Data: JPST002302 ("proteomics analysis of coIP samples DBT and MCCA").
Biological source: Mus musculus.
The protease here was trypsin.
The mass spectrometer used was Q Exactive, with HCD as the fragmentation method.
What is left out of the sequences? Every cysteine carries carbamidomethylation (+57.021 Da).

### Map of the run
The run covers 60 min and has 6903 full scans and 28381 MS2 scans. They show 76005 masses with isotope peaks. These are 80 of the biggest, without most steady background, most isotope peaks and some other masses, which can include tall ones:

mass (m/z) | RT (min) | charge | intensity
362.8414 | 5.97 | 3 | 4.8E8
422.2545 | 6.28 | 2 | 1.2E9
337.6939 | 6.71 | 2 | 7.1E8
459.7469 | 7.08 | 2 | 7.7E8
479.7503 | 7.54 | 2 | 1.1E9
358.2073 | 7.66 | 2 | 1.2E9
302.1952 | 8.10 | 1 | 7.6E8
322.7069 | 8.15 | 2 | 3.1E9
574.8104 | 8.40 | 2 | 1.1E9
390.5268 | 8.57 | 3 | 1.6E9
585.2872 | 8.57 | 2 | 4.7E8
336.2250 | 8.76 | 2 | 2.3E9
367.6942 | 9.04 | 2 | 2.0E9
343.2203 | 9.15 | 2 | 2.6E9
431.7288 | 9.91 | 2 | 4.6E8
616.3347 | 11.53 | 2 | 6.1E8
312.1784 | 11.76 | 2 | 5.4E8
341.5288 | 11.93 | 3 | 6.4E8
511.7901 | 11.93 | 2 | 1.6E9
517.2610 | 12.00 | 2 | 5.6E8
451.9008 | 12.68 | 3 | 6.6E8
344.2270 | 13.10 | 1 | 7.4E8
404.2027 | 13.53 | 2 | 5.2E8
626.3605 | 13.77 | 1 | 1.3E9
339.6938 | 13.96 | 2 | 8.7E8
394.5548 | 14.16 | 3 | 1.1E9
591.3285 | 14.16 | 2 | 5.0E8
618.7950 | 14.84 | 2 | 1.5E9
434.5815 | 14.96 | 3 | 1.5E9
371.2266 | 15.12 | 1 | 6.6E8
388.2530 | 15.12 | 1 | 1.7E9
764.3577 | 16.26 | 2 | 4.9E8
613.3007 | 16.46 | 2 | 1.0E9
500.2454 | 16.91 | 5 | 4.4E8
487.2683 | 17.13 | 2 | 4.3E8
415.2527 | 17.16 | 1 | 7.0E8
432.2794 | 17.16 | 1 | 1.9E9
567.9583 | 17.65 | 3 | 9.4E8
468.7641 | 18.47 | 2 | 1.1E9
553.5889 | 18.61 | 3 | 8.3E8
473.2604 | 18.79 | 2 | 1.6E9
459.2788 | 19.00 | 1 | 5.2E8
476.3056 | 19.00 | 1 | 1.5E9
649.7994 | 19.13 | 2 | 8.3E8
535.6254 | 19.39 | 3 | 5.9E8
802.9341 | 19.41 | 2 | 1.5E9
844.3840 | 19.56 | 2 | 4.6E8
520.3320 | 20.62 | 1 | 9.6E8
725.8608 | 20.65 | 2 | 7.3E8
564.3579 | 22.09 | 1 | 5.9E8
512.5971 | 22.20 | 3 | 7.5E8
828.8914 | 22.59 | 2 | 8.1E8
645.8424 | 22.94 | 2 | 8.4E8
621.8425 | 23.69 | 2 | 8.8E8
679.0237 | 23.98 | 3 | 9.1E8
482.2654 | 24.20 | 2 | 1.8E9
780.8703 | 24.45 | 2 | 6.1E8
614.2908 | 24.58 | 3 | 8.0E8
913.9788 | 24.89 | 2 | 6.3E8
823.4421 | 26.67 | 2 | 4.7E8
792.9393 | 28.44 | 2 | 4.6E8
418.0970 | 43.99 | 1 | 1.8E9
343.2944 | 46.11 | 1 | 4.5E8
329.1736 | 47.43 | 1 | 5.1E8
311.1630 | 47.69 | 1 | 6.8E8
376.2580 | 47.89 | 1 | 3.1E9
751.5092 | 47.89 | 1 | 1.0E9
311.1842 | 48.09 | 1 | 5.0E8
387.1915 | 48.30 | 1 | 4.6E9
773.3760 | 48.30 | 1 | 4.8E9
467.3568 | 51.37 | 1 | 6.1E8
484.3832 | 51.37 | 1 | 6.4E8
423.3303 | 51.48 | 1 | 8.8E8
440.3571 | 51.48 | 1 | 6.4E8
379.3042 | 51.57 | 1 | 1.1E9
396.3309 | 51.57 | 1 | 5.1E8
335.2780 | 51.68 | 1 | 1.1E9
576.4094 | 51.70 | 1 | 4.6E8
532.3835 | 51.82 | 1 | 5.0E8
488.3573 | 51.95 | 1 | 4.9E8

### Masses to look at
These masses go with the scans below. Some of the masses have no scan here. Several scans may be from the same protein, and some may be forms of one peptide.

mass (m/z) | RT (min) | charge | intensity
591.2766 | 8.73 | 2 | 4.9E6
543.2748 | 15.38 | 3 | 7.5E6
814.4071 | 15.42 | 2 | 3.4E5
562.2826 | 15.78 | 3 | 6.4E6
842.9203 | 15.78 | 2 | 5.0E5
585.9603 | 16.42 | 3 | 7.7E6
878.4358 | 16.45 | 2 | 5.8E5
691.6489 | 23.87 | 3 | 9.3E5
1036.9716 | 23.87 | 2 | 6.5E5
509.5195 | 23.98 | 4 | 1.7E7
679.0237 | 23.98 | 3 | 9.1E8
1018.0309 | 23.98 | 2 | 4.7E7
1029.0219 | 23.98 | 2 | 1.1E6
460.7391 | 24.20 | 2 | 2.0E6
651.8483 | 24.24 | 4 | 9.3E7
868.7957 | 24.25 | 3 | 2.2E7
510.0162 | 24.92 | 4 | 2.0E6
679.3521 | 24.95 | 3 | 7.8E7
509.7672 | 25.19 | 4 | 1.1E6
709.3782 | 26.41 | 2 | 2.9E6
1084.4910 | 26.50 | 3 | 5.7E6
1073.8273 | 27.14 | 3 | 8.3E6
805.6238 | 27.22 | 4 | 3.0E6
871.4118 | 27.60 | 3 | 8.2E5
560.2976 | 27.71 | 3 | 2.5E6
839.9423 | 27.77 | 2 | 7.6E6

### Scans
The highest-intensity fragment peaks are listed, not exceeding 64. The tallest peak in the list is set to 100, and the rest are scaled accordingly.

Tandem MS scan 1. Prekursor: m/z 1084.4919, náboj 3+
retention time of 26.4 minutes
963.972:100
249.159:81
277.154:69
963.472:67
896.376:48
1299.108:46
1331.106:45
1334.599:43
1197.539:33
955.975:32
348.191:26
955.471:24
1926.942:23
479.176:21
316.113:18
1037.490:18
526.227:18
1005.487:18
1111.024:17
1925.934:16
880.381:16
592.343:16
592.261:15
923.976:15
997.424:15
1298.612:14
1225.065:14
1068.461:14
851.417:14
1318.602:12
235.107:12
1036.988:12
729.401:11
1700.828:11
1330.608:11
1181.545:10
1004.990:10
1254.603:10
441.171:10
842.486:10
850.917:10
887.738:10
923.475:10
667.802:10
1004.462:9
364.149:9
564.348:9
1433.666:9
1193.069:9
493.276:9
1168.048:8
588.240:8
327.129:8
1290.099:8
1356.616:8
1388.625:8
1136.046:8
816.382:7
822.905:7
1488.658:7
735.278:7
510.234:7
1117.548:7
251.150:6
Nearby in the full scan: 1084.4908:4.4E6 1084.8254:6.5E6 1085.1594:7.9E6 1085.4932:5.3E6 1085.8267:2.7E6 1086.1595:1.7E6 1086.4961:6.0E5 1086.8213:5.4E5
Annotation: 526.23 (y4), 896.38 (y8), 997.42 (y9), 1197.54 (y11), 1334.60 (y12), 667.80 (y12²⁺), 1433.67 (y13), 1700.83 (y16), 850.92 (y16²⁺), 1925.93 (y19), 963.47 (y19²⁺), 1036.99 (y20²⁺), 1330.61 (y25²⁺), 277.15 (b2), 348.19 (b3), 592.26 (b5), 1488.66 (b28²⁺), 1004.99 (y20-CH4SO²⁺), 1298.61 (y25-CH4SO²⁺), 249.16 (a2), 235.11 (internal-YA), 251.15 (internal-HL), 316.11 (internal-AED), 327.13 (internal-PDN), 364.15 (internal-YAE), 441.17 (internal-PDNN), 479.18 (internal-YAED), 493.28 (internal-PGAGPL), 588.24 (internal-PDNNF), 735.28 (internal-PDNNFM[+15.9949]), 851.42 (y16²⁺ 13C), 963.97 (y19²⁺ 13C), 1005.49 (y20-CH4SO²⁺ 13C), 1037.49 (y20²⁺ 13C), 1926.94 (y19 13C)
First choice: IYAEDPDNNFM[+15.9949]PGAGPLVHLSTPSADM[+31.9898]STR
Probability correct: 35%
Protein: Methylcrotonoyl-CoA carboxylase subunit alpha, mitochondrial (Mccc1, Q99MR8), if the peptide is right

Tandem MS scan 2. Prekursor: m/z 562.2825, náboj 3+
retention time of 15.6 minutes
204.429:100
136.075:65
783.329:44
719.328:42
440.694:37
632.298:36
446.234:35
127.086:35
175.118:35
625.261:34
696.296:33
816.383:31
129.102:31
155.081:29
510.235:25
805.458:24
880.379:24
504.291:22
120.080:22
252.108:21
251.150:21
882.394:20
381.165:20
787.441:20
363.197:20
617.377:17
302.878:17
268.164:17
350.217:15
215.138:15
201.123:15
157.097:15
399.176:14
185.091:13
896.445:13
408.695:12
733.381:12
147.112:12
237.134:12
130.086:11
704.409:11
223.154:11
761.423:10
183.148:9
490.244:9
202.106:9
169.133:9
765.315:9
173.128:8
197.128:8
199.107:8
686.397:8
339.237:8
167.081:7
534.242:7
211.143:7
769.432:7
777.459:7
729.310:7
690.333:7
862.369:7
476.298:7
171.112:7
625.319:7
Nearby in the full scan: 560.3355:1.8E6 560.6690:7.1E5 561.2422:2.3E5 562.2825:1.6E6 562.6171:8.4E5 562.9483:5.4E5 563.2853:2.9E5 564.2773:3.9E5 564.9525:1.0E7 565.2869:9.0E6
Annotation: 175.12 (y1), 363.20 (y3), 510.24 (y4), 625.26 (y5), 696.30 (y6), 783.33 (y7), 880.38 (y8), 440.69 (y8²⁺), 155.08 (b2), 268.16 (b3), 504.29 (b5), 617.38 (b6), 704.41 (b7), 805.46 (b8), 446.23 (y4-CH4SO), 632.30 (y6-CH4SO), 719.33 (y7-CH4SO), 765.32 (y7-H2O), 816.38 (y8-CH4SO), 862.37 (y8-H2O), 408.70 (y8-CH4SO²⁺), 686.40 (b7-H2O), 787.44 (b8-H2O), 127.09 (a2), 476.30 (a5), 777.46 (a8), 350.22 (internal-LVH)
First choice: GPLVHLSTPSADM[+15.9949]STR
Probability correct: 99%
Protein: Methylcrotonoyl-CoA carboxylase subunit alpha, mitochondrial (Mccc1, Q99MR8)

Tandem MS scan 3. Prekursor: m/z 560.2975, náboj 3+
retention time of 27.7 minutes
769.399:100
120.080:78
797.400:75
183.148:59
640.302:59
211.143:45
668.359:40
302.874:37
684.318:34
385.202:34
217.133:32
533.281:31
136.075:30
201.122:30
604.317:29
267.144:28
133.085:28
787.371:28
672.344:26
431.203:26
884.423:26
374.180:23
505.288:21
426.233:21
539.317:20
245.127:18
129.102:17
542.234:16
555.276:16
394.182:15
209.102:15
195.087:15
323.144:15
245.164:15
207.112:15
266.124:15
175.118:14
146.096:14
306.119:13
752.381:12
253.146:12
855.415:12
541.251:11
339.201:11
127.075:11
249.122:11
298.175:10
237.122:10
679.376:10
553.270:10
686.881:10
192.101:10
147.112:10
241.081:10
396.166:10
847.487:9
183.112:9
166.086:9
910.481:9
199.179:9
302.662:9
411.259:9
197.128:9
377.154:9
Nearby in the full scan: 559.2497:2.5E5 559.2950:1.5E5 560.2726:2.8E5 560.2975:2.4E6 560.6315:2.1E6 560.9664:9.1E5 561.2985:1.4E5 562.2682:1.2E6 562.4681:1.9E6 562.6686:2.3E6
Annotation: 166.09 (y1), 237.12 (y2), 374.18 (y3), 431.20 (y4), 672.34 (y6), 769.40 (y7), 385.20 (y7²⁺), 211.14 (b2), 411.26 (b4), 539.32 (b5), 668.36 (b6), 797.40 (b7), 910.48 (b8), 542.23 (y5-NH3), 183.15 (a2), 183.11 (internal-LS-H2O), 195.09 (internal-GH), 201.12 (internal-LS), 209.10 (internal-HA), 266.12 (internal-GHA), 298.18 (internal-PLS), 323.14 (internal-QGH), 339.20 (internal-PLQ), 394.18 (internal-QGHA), 426.23 (internal-PLSQ), 533.28 (internal-PLQGH), 555.28 (internal-PLSQE), 604.32 (internal-PLQGHA), 684.32 (internal-PLSQEE), 120.08 (Imm-F)
First choice: IPLSQEEIPLQGHAF
Probability correct: 99%
Protein: Methylcrotonoyl-CoA carboxylase subunit alpha, mitochondrial (Mccc1, Q99MR8)

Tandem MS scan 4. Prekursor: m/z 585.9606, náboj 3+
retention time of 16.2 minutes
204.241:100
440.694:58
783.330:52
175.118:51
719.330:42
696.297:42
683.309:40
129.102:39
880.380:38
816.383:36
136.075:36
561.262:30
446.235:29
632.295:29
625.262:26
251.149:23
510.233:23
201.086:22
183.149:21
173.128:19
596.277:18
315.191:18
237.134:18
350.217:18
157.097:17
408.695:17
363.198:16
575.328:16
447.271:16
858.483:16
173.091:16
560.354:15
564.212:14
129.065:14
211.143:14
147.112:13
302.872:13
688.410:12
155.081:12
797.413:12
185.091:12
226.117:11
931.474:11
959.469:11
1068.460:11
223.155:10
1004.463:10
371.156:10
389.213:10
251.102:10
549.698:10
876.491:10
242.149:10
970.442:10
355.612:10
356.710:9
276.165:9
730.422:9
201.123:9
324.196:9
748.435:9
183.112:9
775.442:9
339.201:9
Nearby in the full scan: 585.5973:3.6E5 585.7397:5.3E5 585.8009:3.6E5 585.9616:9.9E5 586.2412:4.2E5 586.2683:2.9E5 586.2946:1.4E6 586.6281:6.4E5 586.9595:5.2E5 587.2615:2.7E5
Against scan 2, this peptide measures about 71.03 Da heavier. The peaks in common include that scan's y1, y3, y4, y5, y6, y7, y8 and y8²⁺. Shifted by that mass: that scan's b2 to 226.12 (b3 here), b3 to 339.20 (b4 here), b5 to 575.33 (b6 here), b6 to 688.41 (b7 here), b7 to 775.44 (b8 here).
Annotation: 175.12 (y1), 276.17 (y2), 363.20 (y3), 510.23 (y4), 625.26 (y5), 696.30 (y6), 783.33 (y7), 880.38 (y8), 440.69 (y8²⁺), 1068.46 (y10), 129.07 (b2), 226.12 (b3), 339.20 (b4), 575.33 (b6), 688.41 (b7), 775.44 (b8), 876.49 (b9), 446.24 (y4-CH4SO), 561.26 (y5-CH4SO), 632.30 (y6-CH4SO), 719.33 (y7-CH4SO), 816.38 (y8-CH4SO), 408.70 (y8-CH4SO²⁺), 1004.46 (y10-CH4SO), 858.48 (b9-H2O), 350.22 (internal-LVH), 371.16 (internal-PSAD), 447.27 (internal-PLVH), 560.35 (internal-PLVHL)
First choice: AGPLVHLSTPSADM[+15.9949]STR
Probability correct: 99%
Protein: Methylcrotonoyl-CoA carboxylase subunit alpha, mitochondrial (Mccc1, Q99MR8)

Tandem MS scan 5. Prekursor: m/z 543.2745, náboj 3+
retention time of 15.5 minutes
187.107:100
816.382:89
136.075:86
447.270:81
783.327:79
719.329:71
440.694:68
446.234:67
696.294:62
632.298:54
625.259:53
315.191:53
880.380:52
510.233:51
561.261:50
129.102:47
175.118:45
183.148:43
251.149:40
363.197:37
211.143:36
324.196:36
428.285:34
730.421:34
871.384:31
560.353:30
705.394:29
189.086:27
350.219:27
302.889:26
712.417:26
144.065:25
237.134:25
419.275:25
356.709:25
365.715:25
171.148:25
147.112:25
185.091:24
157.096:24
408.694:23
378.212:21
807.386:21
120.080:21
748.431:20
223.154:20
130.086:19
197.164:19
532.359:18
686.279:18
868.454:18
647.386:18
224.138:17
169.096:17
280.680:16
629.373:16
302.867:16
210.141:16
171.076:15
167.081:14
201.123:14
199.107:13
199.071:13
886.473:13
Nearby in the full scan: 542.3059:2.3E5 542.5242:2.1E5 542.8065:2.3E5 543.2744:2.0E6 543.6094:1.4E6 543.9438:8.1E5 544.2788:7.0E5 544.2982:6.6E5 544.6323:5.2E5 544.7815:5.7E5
Relative to scan 2, the neutral mass is about 57.02 Da lighter. Recurring here: that scan's y1, y3, y4, y5, y6, y7, y8 and y8²⁺. Moved by the same mass: scan 2's b3 to 211.14 (b2 here), b5 to 447.27 (b4 here), b6 to 560.35 (b5 here), b7 to 647.39 (b6 here), b8 to 748.43 (b7 here).
Annotation: 175.12 (y1), 363.20 (y3), 510.23 (y4), 625.26 (y5), 696.29 (y6), 783.33 (y7), 880.38 (y8), 440.69 (y8²⁺), 211.14 (b2), 447.27 (b4), 224.14 (b4²⁺), 560.35 (b5), 280.68 (b5²⁺), 647.39 (b6), 324.20 (b6²⁺), 748.43 (b7), 446.23 (y4-CH4SO), 561.26 (y5-CH4SO), 632.30 (y6-CH4SO), 719.33 (y7-CH4SO), 816.38 (y8-CH4SO), 408.69 (y8-CH4SO²⁺), 629.37 (b6-H2O), 315.19 (b6-H2O²⁺), 730.42 (b7-H2O), 365.72 (b7-H2O²⁺), 183.15 (a2), 419.28 (a4), 532.36 (a5), 350.22 (internal-LVH)
First choice: PLVHLSTPSADM[+15.9949]STR
Probability correct: 99%
Protein: Methylcrotonoyl-CoA carboxylase subunit alpha, mitochondrial (Mccc1, Q99MR8)

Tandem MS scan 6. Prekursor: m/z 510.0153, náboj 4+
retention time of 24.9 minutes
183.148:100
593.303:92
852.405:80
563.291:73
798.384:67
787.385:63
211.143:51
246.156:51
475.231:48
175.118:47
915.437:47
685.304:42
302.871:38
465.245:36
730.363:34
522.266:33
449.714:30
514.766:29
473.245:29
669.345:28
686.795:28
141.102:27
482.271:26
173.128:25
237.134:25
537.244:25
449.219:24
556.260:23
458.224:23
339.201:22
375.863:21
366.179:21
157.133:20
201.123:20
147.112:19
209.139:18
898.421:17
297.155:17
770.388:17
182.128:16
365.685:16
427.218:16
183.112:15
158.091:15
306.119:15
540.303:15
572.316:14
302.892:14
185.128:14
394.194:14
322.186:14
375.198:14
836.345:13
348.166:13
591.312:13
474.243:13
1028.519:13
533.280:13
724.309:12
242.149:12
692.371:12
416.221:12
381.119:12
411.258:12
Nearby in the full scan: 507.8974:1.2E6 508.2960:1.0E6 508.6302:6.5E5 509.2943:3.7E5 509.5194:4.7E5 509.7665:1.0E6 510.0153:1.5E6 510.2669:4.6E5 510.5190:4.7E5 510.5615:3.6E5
Annotation: 175.12 (y1), 246.16 (y2), 375.20 (y3), 522.27 (y4), 593.30 (y5), 297.16 (y5²⁺), 730.36 (y6), 365.69 (y6²⁺), 787.39 (y7), 394.19 (y7²⁺), 915.44 (y8), 458.22 (y8²⁺), 1028.52 (y9), 514.77 (y9²⁺), 563.29 (y10²⁺), 375.86 (y10³⁺), 211.14 (b2), 411.26 (b4), 540.30 (b5), 669.35 (b6), 798.38 (b7), 158.09 (y1-NH3), 898.42 (y8-NH3), 449.22 (y8-H2O²⁺), 449.71 (y8-NH3²⁺), 183.15 (a2), 770.39 (a7), 173.13 (internal-LS-CO), 183.11 (internal-LS-H2O), 201.12 (internal-LS), 242.15 (internal-LQ), 339.20 (internal-PLQ), 427.22 (internal-PLSQ[+0.9840]), 533.28 (internal-PLQGH), 556.26 (internal-PLSQ[+0.9840]E), 685.30 (internal-PLSQ[+0.9840]EE)
First choice: IPLSQ[+0.9840]EEIPLQGHAFEAR at M+1
Probability correct: 90%
Protein: Methylcrotonoyl-CoA carboxylase subunit alpha, mitochondrial (Mccc1, Q99MR8)

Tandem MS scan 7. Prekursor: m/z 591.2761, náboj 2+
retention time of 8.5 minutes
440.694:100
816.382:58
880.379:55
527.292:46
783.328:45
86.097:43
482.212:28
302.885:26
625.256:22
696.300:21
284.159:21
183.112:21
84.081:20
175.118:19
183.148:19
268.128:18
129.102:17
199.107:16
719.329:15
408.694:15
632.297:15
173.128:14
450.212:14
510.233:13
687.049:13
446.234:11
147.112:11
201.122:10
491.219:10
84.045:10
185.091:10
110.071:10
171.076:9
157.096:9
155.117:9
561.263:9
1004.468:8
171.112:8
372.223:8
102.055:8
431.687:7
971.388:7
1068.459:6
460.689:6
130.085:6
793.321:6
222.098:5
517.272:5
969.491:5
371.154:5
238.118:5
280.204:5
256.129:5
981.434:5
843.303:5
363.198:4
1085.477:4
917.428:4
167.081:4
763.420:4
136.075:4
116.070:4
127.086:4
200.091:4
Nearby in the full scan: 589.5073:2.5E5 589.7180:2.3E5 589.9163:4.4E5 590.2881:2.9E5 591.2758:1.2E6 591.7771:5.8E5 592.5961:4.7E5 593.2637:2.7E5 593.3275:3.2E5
Against scan 5, the neutral mass is about 446.26 Da lighter. Shared peaks include scan 5's y1, y3, y4, y5, y6, y7, y8 and y8²⁺. Moved by the same mass: that scan's b6 to 201.12 (b2 here).
Annotation: 175.12 (y1), 363.20 (y3), 510.23 (y4), 625.26 (y5), 696.30 (y6), 783.33 (y7), 880.38 (y8), 440.69 (y8²⁺), 981.43 (y9), 491.22 (y9²⁺), 1068.46 (y10), 201.12 (b2), 446.23 (y4-CH4SO), 561.26 (y5-CH4SO), 632.30 (y6-CH4SO), 719.33 (y7-CH4SO), 816.38 (y8-CH4SO), 408.69 (y8-CH4SO²⁺), 431.69 (y8-H2O²⁺), 917.43 (y9-CH4SO), 482.21 (y9-H2O²⁺), 1004.47 (y10-CH4SO), 183.11 (b2-H2O), 284.16 (b3-H2O), 173.13 (a2), 157.10 (internal-PS-CO), 167.08 (internal-PS-H2O), 171.11 (internal-TP-CO), 185.09 (internal-PS), 199.11 (internal-TP), 238.12 (internal-PSA-H2O), 256.13 (internal-PSA), 371.15 (internal-PSAD), 86.10 (Imm-L/I)
First choice: LSTPSADM[+15.9949]STR
Probability correct: 99%
Protein: Methylcrotonoyl-CoA carboxylase subunit alpha, mitochondrial (Mccc1, Q99MR8)

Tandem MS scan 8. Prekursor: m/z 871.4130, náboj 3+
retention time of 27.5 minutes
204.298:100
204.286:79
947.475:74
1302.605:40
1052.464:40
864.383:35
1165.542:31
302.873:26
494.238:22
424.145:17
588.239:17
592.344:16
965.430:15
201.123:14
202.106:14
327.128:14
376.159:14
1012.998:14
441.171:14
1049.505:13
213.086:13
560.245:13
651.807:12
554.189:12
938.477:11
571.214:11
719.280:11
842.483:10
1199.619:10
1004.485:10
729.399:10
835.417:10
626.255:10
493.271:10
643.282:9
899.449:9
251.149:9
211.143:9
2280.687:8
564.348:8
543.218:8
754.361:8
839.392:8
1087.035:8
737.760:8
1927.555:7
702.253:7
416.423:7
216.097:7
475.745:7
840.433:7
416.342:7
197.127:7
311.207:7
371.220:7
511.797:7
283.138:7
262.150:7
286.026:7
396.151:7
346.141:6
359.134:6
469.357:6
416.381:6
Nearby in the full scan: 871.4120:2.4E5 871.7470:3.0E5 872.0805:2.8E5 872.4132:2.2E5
Annotation: 494.24 (y4), 864.38 (y8), 965.43 (y9), 1052.46 (y10), 1165.54 (y11), 1302.61 (y12), 651.81 (y12²⁺), 947.48 (y19²⁺), 1013.00 (y20²⁺), 213.09 (b2), 327.13 (b3), 441.17 (b4), 588.24 (b5), 719.28 (b6), 938.48 (y19-H2O²⁺), 1004.49 (y20-NH3²⁺), 424.15 (b4-NH3), 571.21 (b5-NH3), 702.25 (b6-NH3), 560.25 (a5), 201.12 (internal-LS), 211.14 (internal-PL), 251.15 (internal-HL), 283.14 (internal-PGAG), 376.16 (internal-NNF), 493.27 (internal-PGAGPL)
First choice: PDNNFMPGAGPLVHLSTPSADMSTR
Probability correct: 90%
Protein: Methylcrotonoyl-CoA carboxylase subunit alpha, mitochondrial (Mccc1, Q99MR8)

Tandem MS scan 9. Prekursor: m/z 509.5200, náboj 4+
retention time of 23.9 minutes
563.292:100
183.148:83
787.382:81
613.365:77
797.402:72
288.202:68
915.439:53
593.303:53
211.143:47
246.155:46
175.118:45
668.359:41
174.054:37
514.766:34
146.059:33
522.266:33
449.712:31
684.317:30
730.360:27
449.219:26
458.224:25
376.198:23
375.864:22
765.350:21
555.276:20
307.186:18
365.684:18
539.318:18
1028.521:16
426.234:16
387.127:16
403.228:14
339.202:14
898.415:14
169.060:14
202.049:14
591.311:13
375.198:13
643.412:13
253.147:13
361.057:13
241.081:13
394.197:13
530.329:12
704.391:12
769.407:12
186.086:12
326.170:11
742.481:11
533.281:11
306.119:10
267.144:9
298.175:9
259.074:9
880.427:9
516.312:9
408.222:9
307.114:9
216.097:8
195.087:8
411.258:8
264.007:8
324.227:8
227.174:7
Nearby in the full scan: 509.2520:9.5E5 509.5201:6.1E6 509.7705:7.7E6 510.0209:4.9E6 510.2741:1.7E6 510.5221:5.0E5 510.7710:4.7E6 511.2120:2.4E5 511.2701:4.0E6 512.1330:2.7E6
Compared with scan 3, this peptide measures about 356.18 Da heavier. Recurring here: that scan's b2, b4, b5, b6 and b7. Moved by the same mass: that scan's y1 to 522.27 (y4 here), y2 to 593.30 (y5 here), y3 to 730.36 (y6 here), y4 to 787.38 (y7 here), y6 to 1028.52 (y9 here).
Annotation: 175.12 (y1), 246.16 (y2), 375.20 (y3), 522.27 (y4), 593.30 (y5), 730.36 (y6), 365.68 (y6²⁺), 787.38 (y7), 394.20 (y7²⁺), 915.44 (y8), 458.22 (y8²⁺), 1028.52 (y9), 514.77 (y9²⁺), 563.29 (y10²⁺), 375.86 (y10³⁺), 211.14 (b2), 324.23 (b3), 411.26 (b4), 539.32 (b5), 668.36 (b6), 797.40 (b7), 898.42 (y8-NH3), 449.22 (y8-H2O²⁺), 449.71 (y8-NH3²⁺), 183.15 (a2), 769.41 (a7), 186.09 (internal-QG), 195.09 (internal-GH), 216.10 (internal-SQ), 298.18 (internal-PLS), 339.20 (internal-PLQ), 426.23 (internal-PLSQ), 533.28 (internal-PLQGH), 555.28 (internal-PLSQE), 684.32 (internal-PLSQEE), 376.20 (y10³⁺ 13C)
First choice: IPLSQEEIPLQGHAFEAR
Probability correct: 99%
Protein: Methylcrotonoyl-CoA carboxylase subunit alpha, mitochondrial (Mccc1, Q99MR8)

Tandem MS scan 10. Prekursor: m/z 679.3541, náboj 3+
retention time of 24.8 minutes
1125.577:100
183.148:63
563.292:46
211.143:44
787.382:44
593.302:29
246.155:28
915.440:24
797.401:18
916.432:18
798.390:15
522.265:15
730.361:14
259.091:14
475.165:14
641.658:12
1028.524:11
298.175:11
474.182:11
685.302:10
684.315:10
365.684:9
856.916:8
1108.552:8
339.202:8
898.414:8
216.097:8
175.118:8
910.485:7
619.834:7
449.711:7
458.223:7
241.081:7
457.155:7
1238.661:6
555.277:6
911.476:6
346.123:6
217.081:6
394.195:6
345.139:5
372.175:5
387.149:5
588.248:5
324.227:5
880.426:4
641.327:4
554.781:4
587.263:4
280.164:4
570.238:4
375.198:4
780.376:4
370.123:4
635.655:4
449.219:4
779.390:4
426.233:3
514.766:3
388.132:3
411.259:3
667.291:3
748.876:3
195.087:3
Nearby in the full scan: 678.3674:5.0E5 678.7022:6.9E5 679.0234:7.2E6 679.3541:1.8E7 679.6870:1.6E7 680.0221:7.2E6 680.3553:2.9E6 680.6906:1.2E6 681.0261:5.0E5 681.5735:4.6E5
Annotation: 175.12 (y1), 246.16 (y2), 375.20 (y3), 522.27 (y4), 593.30 (y5), 730.36 (y6), 365.68 (y6²⁺), 787.38 (y7), 394.20 (y7²⁺), 915.44 (y8), 458.22 (y8²⁺), 1028.52 (y9), 514.77 (y9²⁺), 1125.58 (y10), 563.29 (y10²⁺), 1238.66 (y11), 619.83 (y11²⁺), 748.88 (y13²⁺), 641.33 (y17³⁺), 211.14 (b2), 324.23 (b3), 411.26 (b4), 797.40 (b7), 910.49 (b8), 898.41 (y8-NH3), 449.22 (y8-H2O²⁺), 449.71 (y8-NH3²⁺), 1108.55 (y10-NH3), 554.78 (y10-NH3²⁺), 779.39 (b7-H2O), 780.38 (b7-NH3), 183.15 (a2), 195.09 (internal-GH), 216.10 (internal-SQ), 241.08 (internal-EE-H2O), 259.09 (internal-EE), 280.16 (internal-PLS-H2O), 298.18 (internal-PLS), 339.20 (internal-PLQ), 345.14 (internal-SQE), 372.18 (internal-EEI), 387.15 (internal-QEE), 426.23 (internal-PLSQ), 474.18 (internal-SQEE), 555.28 (internal-PLSQE), 684.32 (internal-PLSQEE), 641.66 (y17³⁺ 13C)
First choice: IPLSQEEIPLQGHAFEAR at M+1
Probability correct: 65%
Also possible: IPLSQ[+0.9840]EEIPLQGHAFEAR, probability 25%
Deamidation and a 13C precursor both add about 1 Da.
Protein: Methylcrotonoyl-CoA carboxylase subunit alpha, mitochondrial (Mccc1, Q99MR8)

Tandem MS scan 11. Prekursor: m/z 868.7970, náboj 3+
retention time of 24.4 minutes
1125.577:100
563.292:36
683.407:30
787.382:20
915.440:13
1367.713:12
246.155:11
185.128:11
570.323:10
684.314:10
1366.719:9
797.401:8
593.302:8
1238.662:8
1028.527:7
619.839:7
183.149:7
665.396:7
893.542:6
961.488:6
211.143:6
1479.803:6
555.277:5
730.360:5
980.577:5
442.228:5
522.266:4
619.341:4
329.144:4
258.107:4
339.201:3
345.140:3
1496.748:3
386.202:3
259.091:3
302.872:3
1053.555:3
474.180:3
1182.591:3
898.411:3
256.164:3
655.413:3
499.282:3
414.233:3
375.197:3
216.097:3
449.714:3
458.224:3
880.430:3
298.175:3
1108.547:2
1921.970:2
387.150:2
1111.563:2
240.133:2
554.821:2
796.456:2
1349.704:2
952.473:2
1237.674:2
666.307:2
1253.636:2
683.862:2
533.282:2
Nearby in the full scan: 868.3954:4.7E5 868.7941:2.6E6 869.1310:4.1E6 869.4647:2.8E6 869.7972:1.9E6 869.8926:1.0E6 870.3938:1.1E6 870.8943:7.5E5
Compared with scan 9, this peptide measures about 569.32 Da heavier. Recurring here: scan 9's y4, y5, y6, y7, y8, y8²⁺, y9 and y10²⁺. Shifted by that mass: that scan's b3 to 893.54 (b9 here), b4 to 980.58 (b10 here), b6 to 1237.67 (b12 here), b7 to 1366.72 (b13 here).
Annotation: 246.16 (y2), 375.20 (y3), 522.27 (y4), 593.30 (y5), 730.36 (y6), 787.38 (y7), 915.44 (y8), 458.22 (y8²⁺), 1028.53 (y9), 1125.58 (y10), 563.29 (y10²⁺), 1238.66 (y11), 619.84 (y11²⁺), 1367.71 (y12), 1496.75 (y13), 1921.97 (y17), 961.49 (y17²⁺), 185.13 (b2), 256.16 (b3), 442.23 (b5), 570.32 (b6), 683.41 (b7), 893.54 (b9), 980.58 (b10), 554.82 (b11²⁺), 1237.67 (b12), 619.34 (b12²⁺), 1366.72 (b13), 683.86 (b13²⁺), 1479.80 (b14), 898.41 (y8-NH3), 449.71 (y8-NH3²⁺), 1108.55 (y10-NH3), 665.40 (b7-H2O), 414.23 (a5), 655.41 (a7), 183.15 (internal-IP-CO), 211.14 (internal-IP), 216.10 (internal-SQ), 258.11 (internal-QE), 259.09 (internal-EE), 298.18 (internal-PLS), 329.14 (internal-AAGE), 339.20 (internal-PLQ), 345.14 (internal-SQE), 386.20 (internal-AGEK), 387.15 (internal-QEE), 474.18 (internal-SQEE), 533.28 (internal-PLQGH), 555.28 (internal-PLSQE), 684.31 (internal-PLSQEE)
First choice: IAAGEKIPLSQEEIPLQGHAFEAR
Probability correct: 99%
Protein: Methylcrotonoyl-CoA carboxylase subunit alpha, mitochondrial (Mccc1, Q99MR8)

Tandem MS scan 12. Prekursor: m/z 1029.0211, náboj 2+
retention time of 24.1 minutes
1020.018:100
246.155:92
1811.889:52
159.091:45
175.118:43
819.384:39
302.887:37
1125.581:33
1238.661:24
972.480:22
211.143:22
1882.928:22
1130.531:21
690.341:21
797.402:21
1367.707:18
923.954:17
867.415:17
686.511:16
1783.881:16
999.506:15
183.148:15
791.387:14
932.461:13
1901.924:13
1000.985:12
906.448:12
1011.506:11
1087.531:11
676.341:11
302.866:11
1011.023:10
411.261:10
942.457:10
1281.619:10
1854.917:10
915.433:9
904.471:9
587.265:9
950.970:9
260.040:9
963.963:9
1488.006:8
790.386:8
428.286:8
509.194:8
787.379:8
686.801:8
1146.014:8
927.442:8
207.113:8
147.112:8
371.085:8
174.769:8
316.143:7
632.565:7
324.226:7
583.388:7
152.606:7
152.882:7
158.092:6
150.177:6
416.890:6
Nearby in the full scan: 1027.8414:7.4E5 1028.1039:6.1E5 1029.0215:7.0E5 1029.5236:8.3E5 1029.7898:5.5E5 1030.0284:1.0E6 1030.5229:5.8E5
Relative to scan 9, this peptide measures about 21.98 Da heavier. Recurring here: scan 9's b2, b3, b4, y1, y2, y7 and y8. Moved by the same mass: that scan's b6 to 690.34, b7 to 819.38.
Annotation: 175.12 (y1), 246.16 (y2), 787.38 (y7), 915.43 (y8), 1125.58 (y10), 1238.66 (y11), 1367.71 (y12), 867.42 (y15²⁺), 923.95 (y16²⁺), 972.48 (y17²⁺), 211.14 (b2), 324.23 (b3), 411.26 (b4), 690.34 (b6), 819.38 (b7), 932.46 (b8), 1811.89 (b16), 906.45 (b16²⁺), 1882.93 (b17), 158.09 (y1-NH3), 963.96 (y17-NH3²⁺), 1011.51 (b9-H2O), 183.15 (a2), 791.39 (a7), 904.47 (a8), 1020.02 (parent-H2O²⁺)
First choice: IPLSQEEIPLQGHAFEAR plus a sodium ion in place of a proton (+21.982 Da), site not determined
Probability correct: 90%
Protein: Methylcrotonoyl-CoA carboxylase subunit alpha, mitochondrial (Mccc1, Q99MR8)

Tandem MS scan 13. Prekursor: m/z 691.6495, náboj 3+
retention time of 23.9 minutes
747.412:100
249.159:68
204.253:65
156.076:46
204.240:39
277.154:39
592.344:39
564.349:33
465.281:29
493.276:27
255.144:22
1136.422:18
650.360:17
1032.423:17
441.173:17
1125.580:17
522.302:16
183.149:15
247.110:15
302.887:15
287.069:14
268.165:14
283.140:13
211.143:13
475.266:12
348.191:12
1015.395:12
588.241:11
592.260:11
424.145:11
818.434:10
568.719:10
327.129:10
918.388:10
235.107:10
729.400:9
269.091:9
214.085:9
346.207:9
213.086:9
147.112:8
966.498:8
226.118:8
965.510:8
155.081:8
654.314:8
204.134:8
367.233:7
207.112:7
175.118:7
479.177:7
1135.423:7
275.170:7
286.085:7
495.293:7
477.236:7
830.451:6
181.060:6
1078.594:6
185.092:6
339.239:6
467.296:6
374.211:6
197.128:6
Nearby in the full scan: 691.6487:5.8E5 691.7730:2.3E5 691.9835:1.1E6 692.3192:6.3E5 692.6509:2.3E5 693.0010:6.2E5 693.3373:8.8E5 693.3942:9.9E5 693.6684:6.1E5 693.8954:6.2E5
Annotation: 156.08 (y1), 255.14 (y2), 465.28 (y4), 522.30 (y5), 650.36 (y7), 747.41 (y8), 374.21 (y8²⁺), 277.15 (b2), 348.19 (b3), 477.24 (b4), 592.26 (b5), 918.39 (b8), 1032.42 (b9), 830.45 (y9-CH4SO), 1015.40 (b9-NH3), 249.16 (a2), 226.12 (internal-PGA), 268.17 (internal-GPL), 283.14 (internal-PGAG), 327.13 (internal-PDN), 367.23 (internal-GPLV), 441.17 (internal-PDNN), 479.18 (internal-YAED), 493.28 (internal-PGAGPL), 588.24 (internal-PDNNF)
First choice: IYAEDPDNNFM[+15.9949]PGAGPLVH
Probability correct: 99%
Protein: Methylcrotonoyl-CoA carboxylase subunit alpha, mitochondrial (Mccc1, Q99MR8)

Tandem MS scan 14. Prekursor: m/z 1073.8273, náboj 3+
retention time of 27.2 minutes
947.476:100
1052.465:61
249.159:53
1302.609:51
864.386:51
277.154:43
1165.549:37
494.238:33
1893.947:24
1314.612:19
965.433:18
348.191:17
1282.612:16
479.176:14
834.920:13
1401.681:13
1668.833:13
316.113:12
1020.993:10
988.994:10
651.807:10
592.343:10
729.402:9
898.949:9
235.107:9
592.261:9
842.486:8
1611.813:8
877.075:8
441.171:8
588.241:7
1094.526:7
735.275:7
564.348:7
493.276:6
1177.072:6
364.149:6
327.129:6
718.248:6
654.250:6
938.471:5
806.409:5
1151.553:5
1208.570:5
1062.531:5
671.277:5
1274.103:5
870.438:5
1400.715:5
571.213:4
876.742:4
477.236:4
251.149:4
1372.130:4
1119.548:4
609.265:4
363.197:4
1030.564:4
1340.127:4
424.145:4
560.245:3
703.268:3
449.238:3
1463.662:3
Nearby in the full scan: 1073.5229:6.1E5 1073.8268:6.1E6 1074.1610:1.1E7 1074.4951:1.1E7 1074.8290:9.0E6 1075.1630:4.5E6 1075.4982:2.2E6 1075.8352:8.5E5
Relative to scan 13, this peptide measures about 1146.53 Da heavier. Recurring here: scan 13's b2, b3, b4 and b5. Moved by the same mass: scan 13's y1 to 1302.61 (y12 here), y2 to 1401.68 (y13 here), y4 to 1611.81 (y15 here), y5 to 1668.83 (y16 here), y8 to 1893.95 (y19 here).
Annotation: 363.20 (y3), 494.24 (y4), 609.27 (y5), 864.39 (y8), 965.43 (y9), 1052.47 (y10), 1165.55 (y11), 1302.61 (y12), 651.81 (y12²⁺), 1401.68 (y13), 1611.81 (y15), 806.41 (y15²⁺), 1668.83 (y16), 834.92 (y16²⁺), 870.44 (y17²⁺), 898.95 (y18²⁺), 1893.95 (y19), 947.48 (y19²⁺), 1020.99 (y20²⁺), 1094.53 (y21²⁺), 1151.55 (y22²⁺), 1208.57 (y23²⁺), 1314.61 (y25²⁺), 1372.13 (y26²⁺), 277.15 (b2), 348.19 (b3), 477.24 (b4), 592.26 (b5), 938.47 (y19-H2O²⁺), 988.99 (y20-CH4SO²⁺), 1062.53 (y21-CH4SO²⁺), 1119.55 (y22-CH4SO²⁺), 1282.61 (y25-CH4SO²⁺), 1340.13 (y26-CH4SO²⁺), 1463.66 (b28-H2O²⁺), 249.16 (a2), 449.24 (a4), 235.11 (internal-YA), 251.15 (internal-HL), 316.11 (internal-AED), 327.13 (internal-PDN), 364.15 (internal-YAE), 441.17 (internal-PDNN), 479.18 (internal-YAED), 493.28 (internal-PGAGPL), 588.24 (internal-PDNNF), 735.28 (internal-PDNNFM[+15.9949])
First choice: IYAEDPDNNFM[+15.9949]PGAGPLVHLSTPSADMSTR
Probability correct: 99%
Protein: Methylcrotonoyl-CoA carboxylase subunit alpha, mitochondrial (Mccc1, Q99MR8)

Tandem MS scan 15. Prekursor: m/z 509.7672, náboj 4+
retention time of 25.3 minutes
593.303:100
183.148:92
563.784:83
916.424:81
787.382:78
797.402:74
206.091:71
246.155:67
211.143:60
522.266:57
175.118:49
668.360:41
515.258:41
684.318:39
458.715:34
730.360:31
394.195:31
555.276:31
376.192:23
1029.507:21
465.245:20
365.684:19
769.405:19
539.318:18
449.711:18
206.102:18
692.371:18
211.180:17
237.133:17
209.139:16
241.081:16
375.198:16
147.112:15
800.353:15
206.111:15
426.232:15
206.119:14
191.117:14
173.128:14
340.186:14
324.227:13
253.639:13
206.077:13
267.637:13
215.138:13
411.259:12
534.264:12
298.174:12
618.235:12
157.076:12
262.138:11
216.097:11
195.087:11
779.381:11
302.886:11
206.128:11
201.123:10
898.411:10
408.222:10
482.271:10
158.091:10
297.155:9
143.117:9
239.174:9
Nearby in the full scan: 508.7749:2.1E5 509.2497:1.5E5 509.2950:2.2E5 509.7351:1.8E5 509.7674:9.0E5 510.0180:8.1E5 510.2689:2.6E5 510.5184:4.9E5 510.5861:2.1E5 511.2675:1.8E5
Against scan 9, the neutral mass is about 0.99 Da heavier. The peaks in common include scan 9's y2, y3, y4, y5, y6, y6²⁺, y7 and y7²⁺. Moved by the same mass, divided by the ion's charge: scan 9's y8 to 916.42, y8²⁺ to 458.72, y9 to 1029.51, y9²⁺ to 515.26, y10²⁺ to 563.78.
Annotation: 175.12 (y1), 246.16 (y2), 375.20 (y3), 522.27 (y4), 593.30 (y5), 297.16 (y5²⁺), 730.36 (y6), 365.68 (y6²⁺), 787.38 (y7), 394.20 (y7²⁺), 916.42 (y8), 458.72 (y8²⁺), 1029.51 (y9), 515.26 (y9²⁺), 563.78 (y10²⁺), 376.19 (y10³⁺), 211.14 (b2), 324.23 (b3), 411.26 (b4), 539.32 (b5), 668.36 (b6), 797.40 (b7), 158.09 (y1-NH3), 898.41 (y8-H2O), 449.71 (y8-H2O²⁺), 555.28 (y10-NH3²⁺), 183.15 (a2), 769.41 (a7), 173.13 (internal-LS-CO), 195.09 (internal-GH), 201.12 (internal-LS), 216.10 (internal-SQ), 298.17 (internal-PLS), 340.19 (internal-EIP), 426.23 (internal-PLSQ), 534.26 (internal-PLQ[+0.9840]GH), 684.32 (internal-PLSQEE)
First choice: IPLSQEEIPLQ[+0.9840]GHAFEAR
Probability correct: 98%
Protein: Methylcrotonoyl-CoA carboxylase subunit alpha, mitochondrial (Mccc1, Q99MR8)

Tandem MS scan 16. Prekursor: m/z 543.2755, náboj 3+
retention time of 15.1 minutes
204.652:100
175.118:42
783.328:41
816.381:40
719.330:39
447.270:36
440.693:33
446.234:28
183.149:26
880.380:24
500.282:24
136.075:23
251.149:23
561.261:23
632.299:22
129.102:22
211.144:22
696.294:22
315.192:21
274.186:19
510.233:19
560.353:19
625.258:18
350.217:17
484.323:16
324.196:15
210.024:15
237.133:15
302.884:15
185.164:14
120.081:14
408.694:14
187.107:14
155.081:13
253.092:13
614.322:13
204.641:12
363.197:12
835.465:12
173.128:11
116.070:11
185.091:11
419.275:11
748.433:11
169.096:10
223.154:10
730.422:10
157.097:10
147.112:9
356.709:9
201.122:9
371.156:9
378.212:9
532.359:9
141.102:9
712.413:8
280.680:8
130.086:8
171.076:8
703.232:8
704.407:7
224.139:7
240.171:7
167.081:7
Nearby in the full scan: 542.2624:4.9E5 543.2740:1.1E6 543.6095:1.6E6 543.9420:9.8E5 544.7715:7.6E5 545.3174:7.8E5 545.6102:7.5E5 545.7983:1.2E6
Same precursor as scan 5 and at about the same time. Shared peaks include that scan's y1, y3, y4, y5, y6, y7, y8 and y8²⁺.
Annotation: 175.12 (y1), 363.20 (y3), 510.23 (y4), 625.26 (y5), 696.29 (y6), 783.33 (y7), 880.38 (y8), 440.69 (y8²⁺), 211.14 (b2), 447.27 (b4), 224.14 (b4²⁺), 560.35 (b5), 280.68 (b5²⁺), 324.20 (b6²⁺), 748.43 (b7), 446.23 (y4-CH4SO), 561.26 (y5-CH4SO), 632.30 (y6-CH4SO), 719.33 (y7-CH4SO), 816.38 (y8-CH4SO), 408.69 (y8-CH4SO²⁺), 315.19 (b6-H2O²⁺), 730.42 (b7-H2O), 183.15 (a2), 419.28 (a4), 532.36 (a5), 350.22 (internal-LVH), 371.16 (internal-PSAD)
First choice: PLVHLSTPSADM[+15.9949]STR
Probability correct: 99%
Protein: Methylcrotonoyl-CoA carboxylase subunit alpha, mitochondrial (Mccc1, Q99MR8)

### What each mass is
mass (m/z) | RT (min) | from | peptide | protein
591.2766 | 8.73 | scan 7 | LSTPSADM[+15.9949]STR | Mccc1
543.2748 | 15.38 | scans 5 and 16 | PLVHLSTPSADM[+15.9949]STR | Mccc1
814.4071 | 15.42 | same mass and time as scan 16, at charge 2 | PLVHLSTPSADM[+15.9949]STR | Mccc1
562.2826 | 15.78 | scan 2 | GPLVHLSTPSADM[+15.9949]STR | Mccc1
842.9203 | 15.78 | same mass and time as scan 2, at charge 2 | GPLVHLSTPSADM[+15.9949]STR | Mccc1
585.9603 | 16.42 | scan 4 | AGPLVHLSTPSADM[+15.9949]STR | Mccc1
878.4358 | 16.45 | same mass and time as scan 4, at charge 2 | AGPLVHLSTPSADM[+15.9949]STR | Mccc1
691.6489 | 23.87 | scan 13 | IYAEDPDNNFM[+15.9949]PGAGPLVH | Mccc1
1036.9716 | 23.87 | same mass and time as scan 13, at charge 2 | IYAEDPDNNFM[+15.9949]PGAGPLVH | Mccc1
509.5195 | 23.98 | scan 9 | IPLSQEEIPLQGHAFEAR | Mccc1
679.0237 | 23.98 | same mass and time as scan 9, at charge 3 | IPLSQEEIPLQGHAFEAR | Mccc1
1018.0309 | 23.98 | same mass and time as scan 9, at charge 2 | IPLSQEEIPLQGHAFEAR | Mccc1
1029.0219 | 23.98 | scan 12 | IPLSQEEIPLQGHAFEAR plus a sodium ion in place of a proton (+21.982 Da), site not determined | Mccc1
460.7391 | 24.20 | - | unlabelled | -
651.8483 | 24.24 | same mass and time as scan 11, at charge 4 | IAAGEKIPLSQEEIPLQGHAFEAR | Mccc1
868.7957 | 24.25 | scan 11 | IAAGEKIPLSQEEIPLQGHAFEAR | Mccc1
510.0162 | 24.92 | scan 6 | IPLSQ[+0.9840]EEIPLQGHAFEAR at M+1 | Mccc1
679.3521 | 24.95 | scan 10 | IPLSQEEIPLQGHAFEAR at M+1 (uncertain) | Mccc1
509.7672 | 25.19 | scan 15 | IPLSQEEIPLQ[+0.9840]GHAFEAR | Mccc1
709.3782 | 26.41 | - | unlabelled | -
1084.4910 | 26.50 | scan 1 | IYAEDPDNNFM[+15.9949]PGAGPLVHLSTPSADM[+31.9898]STR (only a guess) | Mccc1, if the peptide is right
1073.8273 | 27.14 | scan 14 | IYAEDPDNNFM[+15.9949]PGAGPLVHLSTPSADMSTR | Mccc1
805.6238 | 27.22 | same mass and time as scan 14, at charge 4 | IYAEDPDNNFM[+15.9949]PGAGPLVHLSTPSADMSTR | Mccc1
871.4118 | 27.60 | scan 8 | PDNNFMPGAGPLVHLSTPSADMSTR | Mccc1
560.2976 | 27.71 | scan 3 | IPLSQEEIPLQGHAF | Mccc1
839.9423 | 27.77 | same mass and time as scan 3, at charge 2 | IPLSQEEIPLQGHAF | Mccc1

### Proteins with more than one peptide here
- Scans 2, 3, 4, 5, 6, 7, 8, 9, 10, 11, 12, 13, 14, 15 and 16: 10 peptides of Methylcrotonoyl-CoA carboxylase subunit alpha, mitochondrial (Mccc1, Q99MR8). These scans cover residues 358-411 of its 717 residues. Scan 1 may belong here too.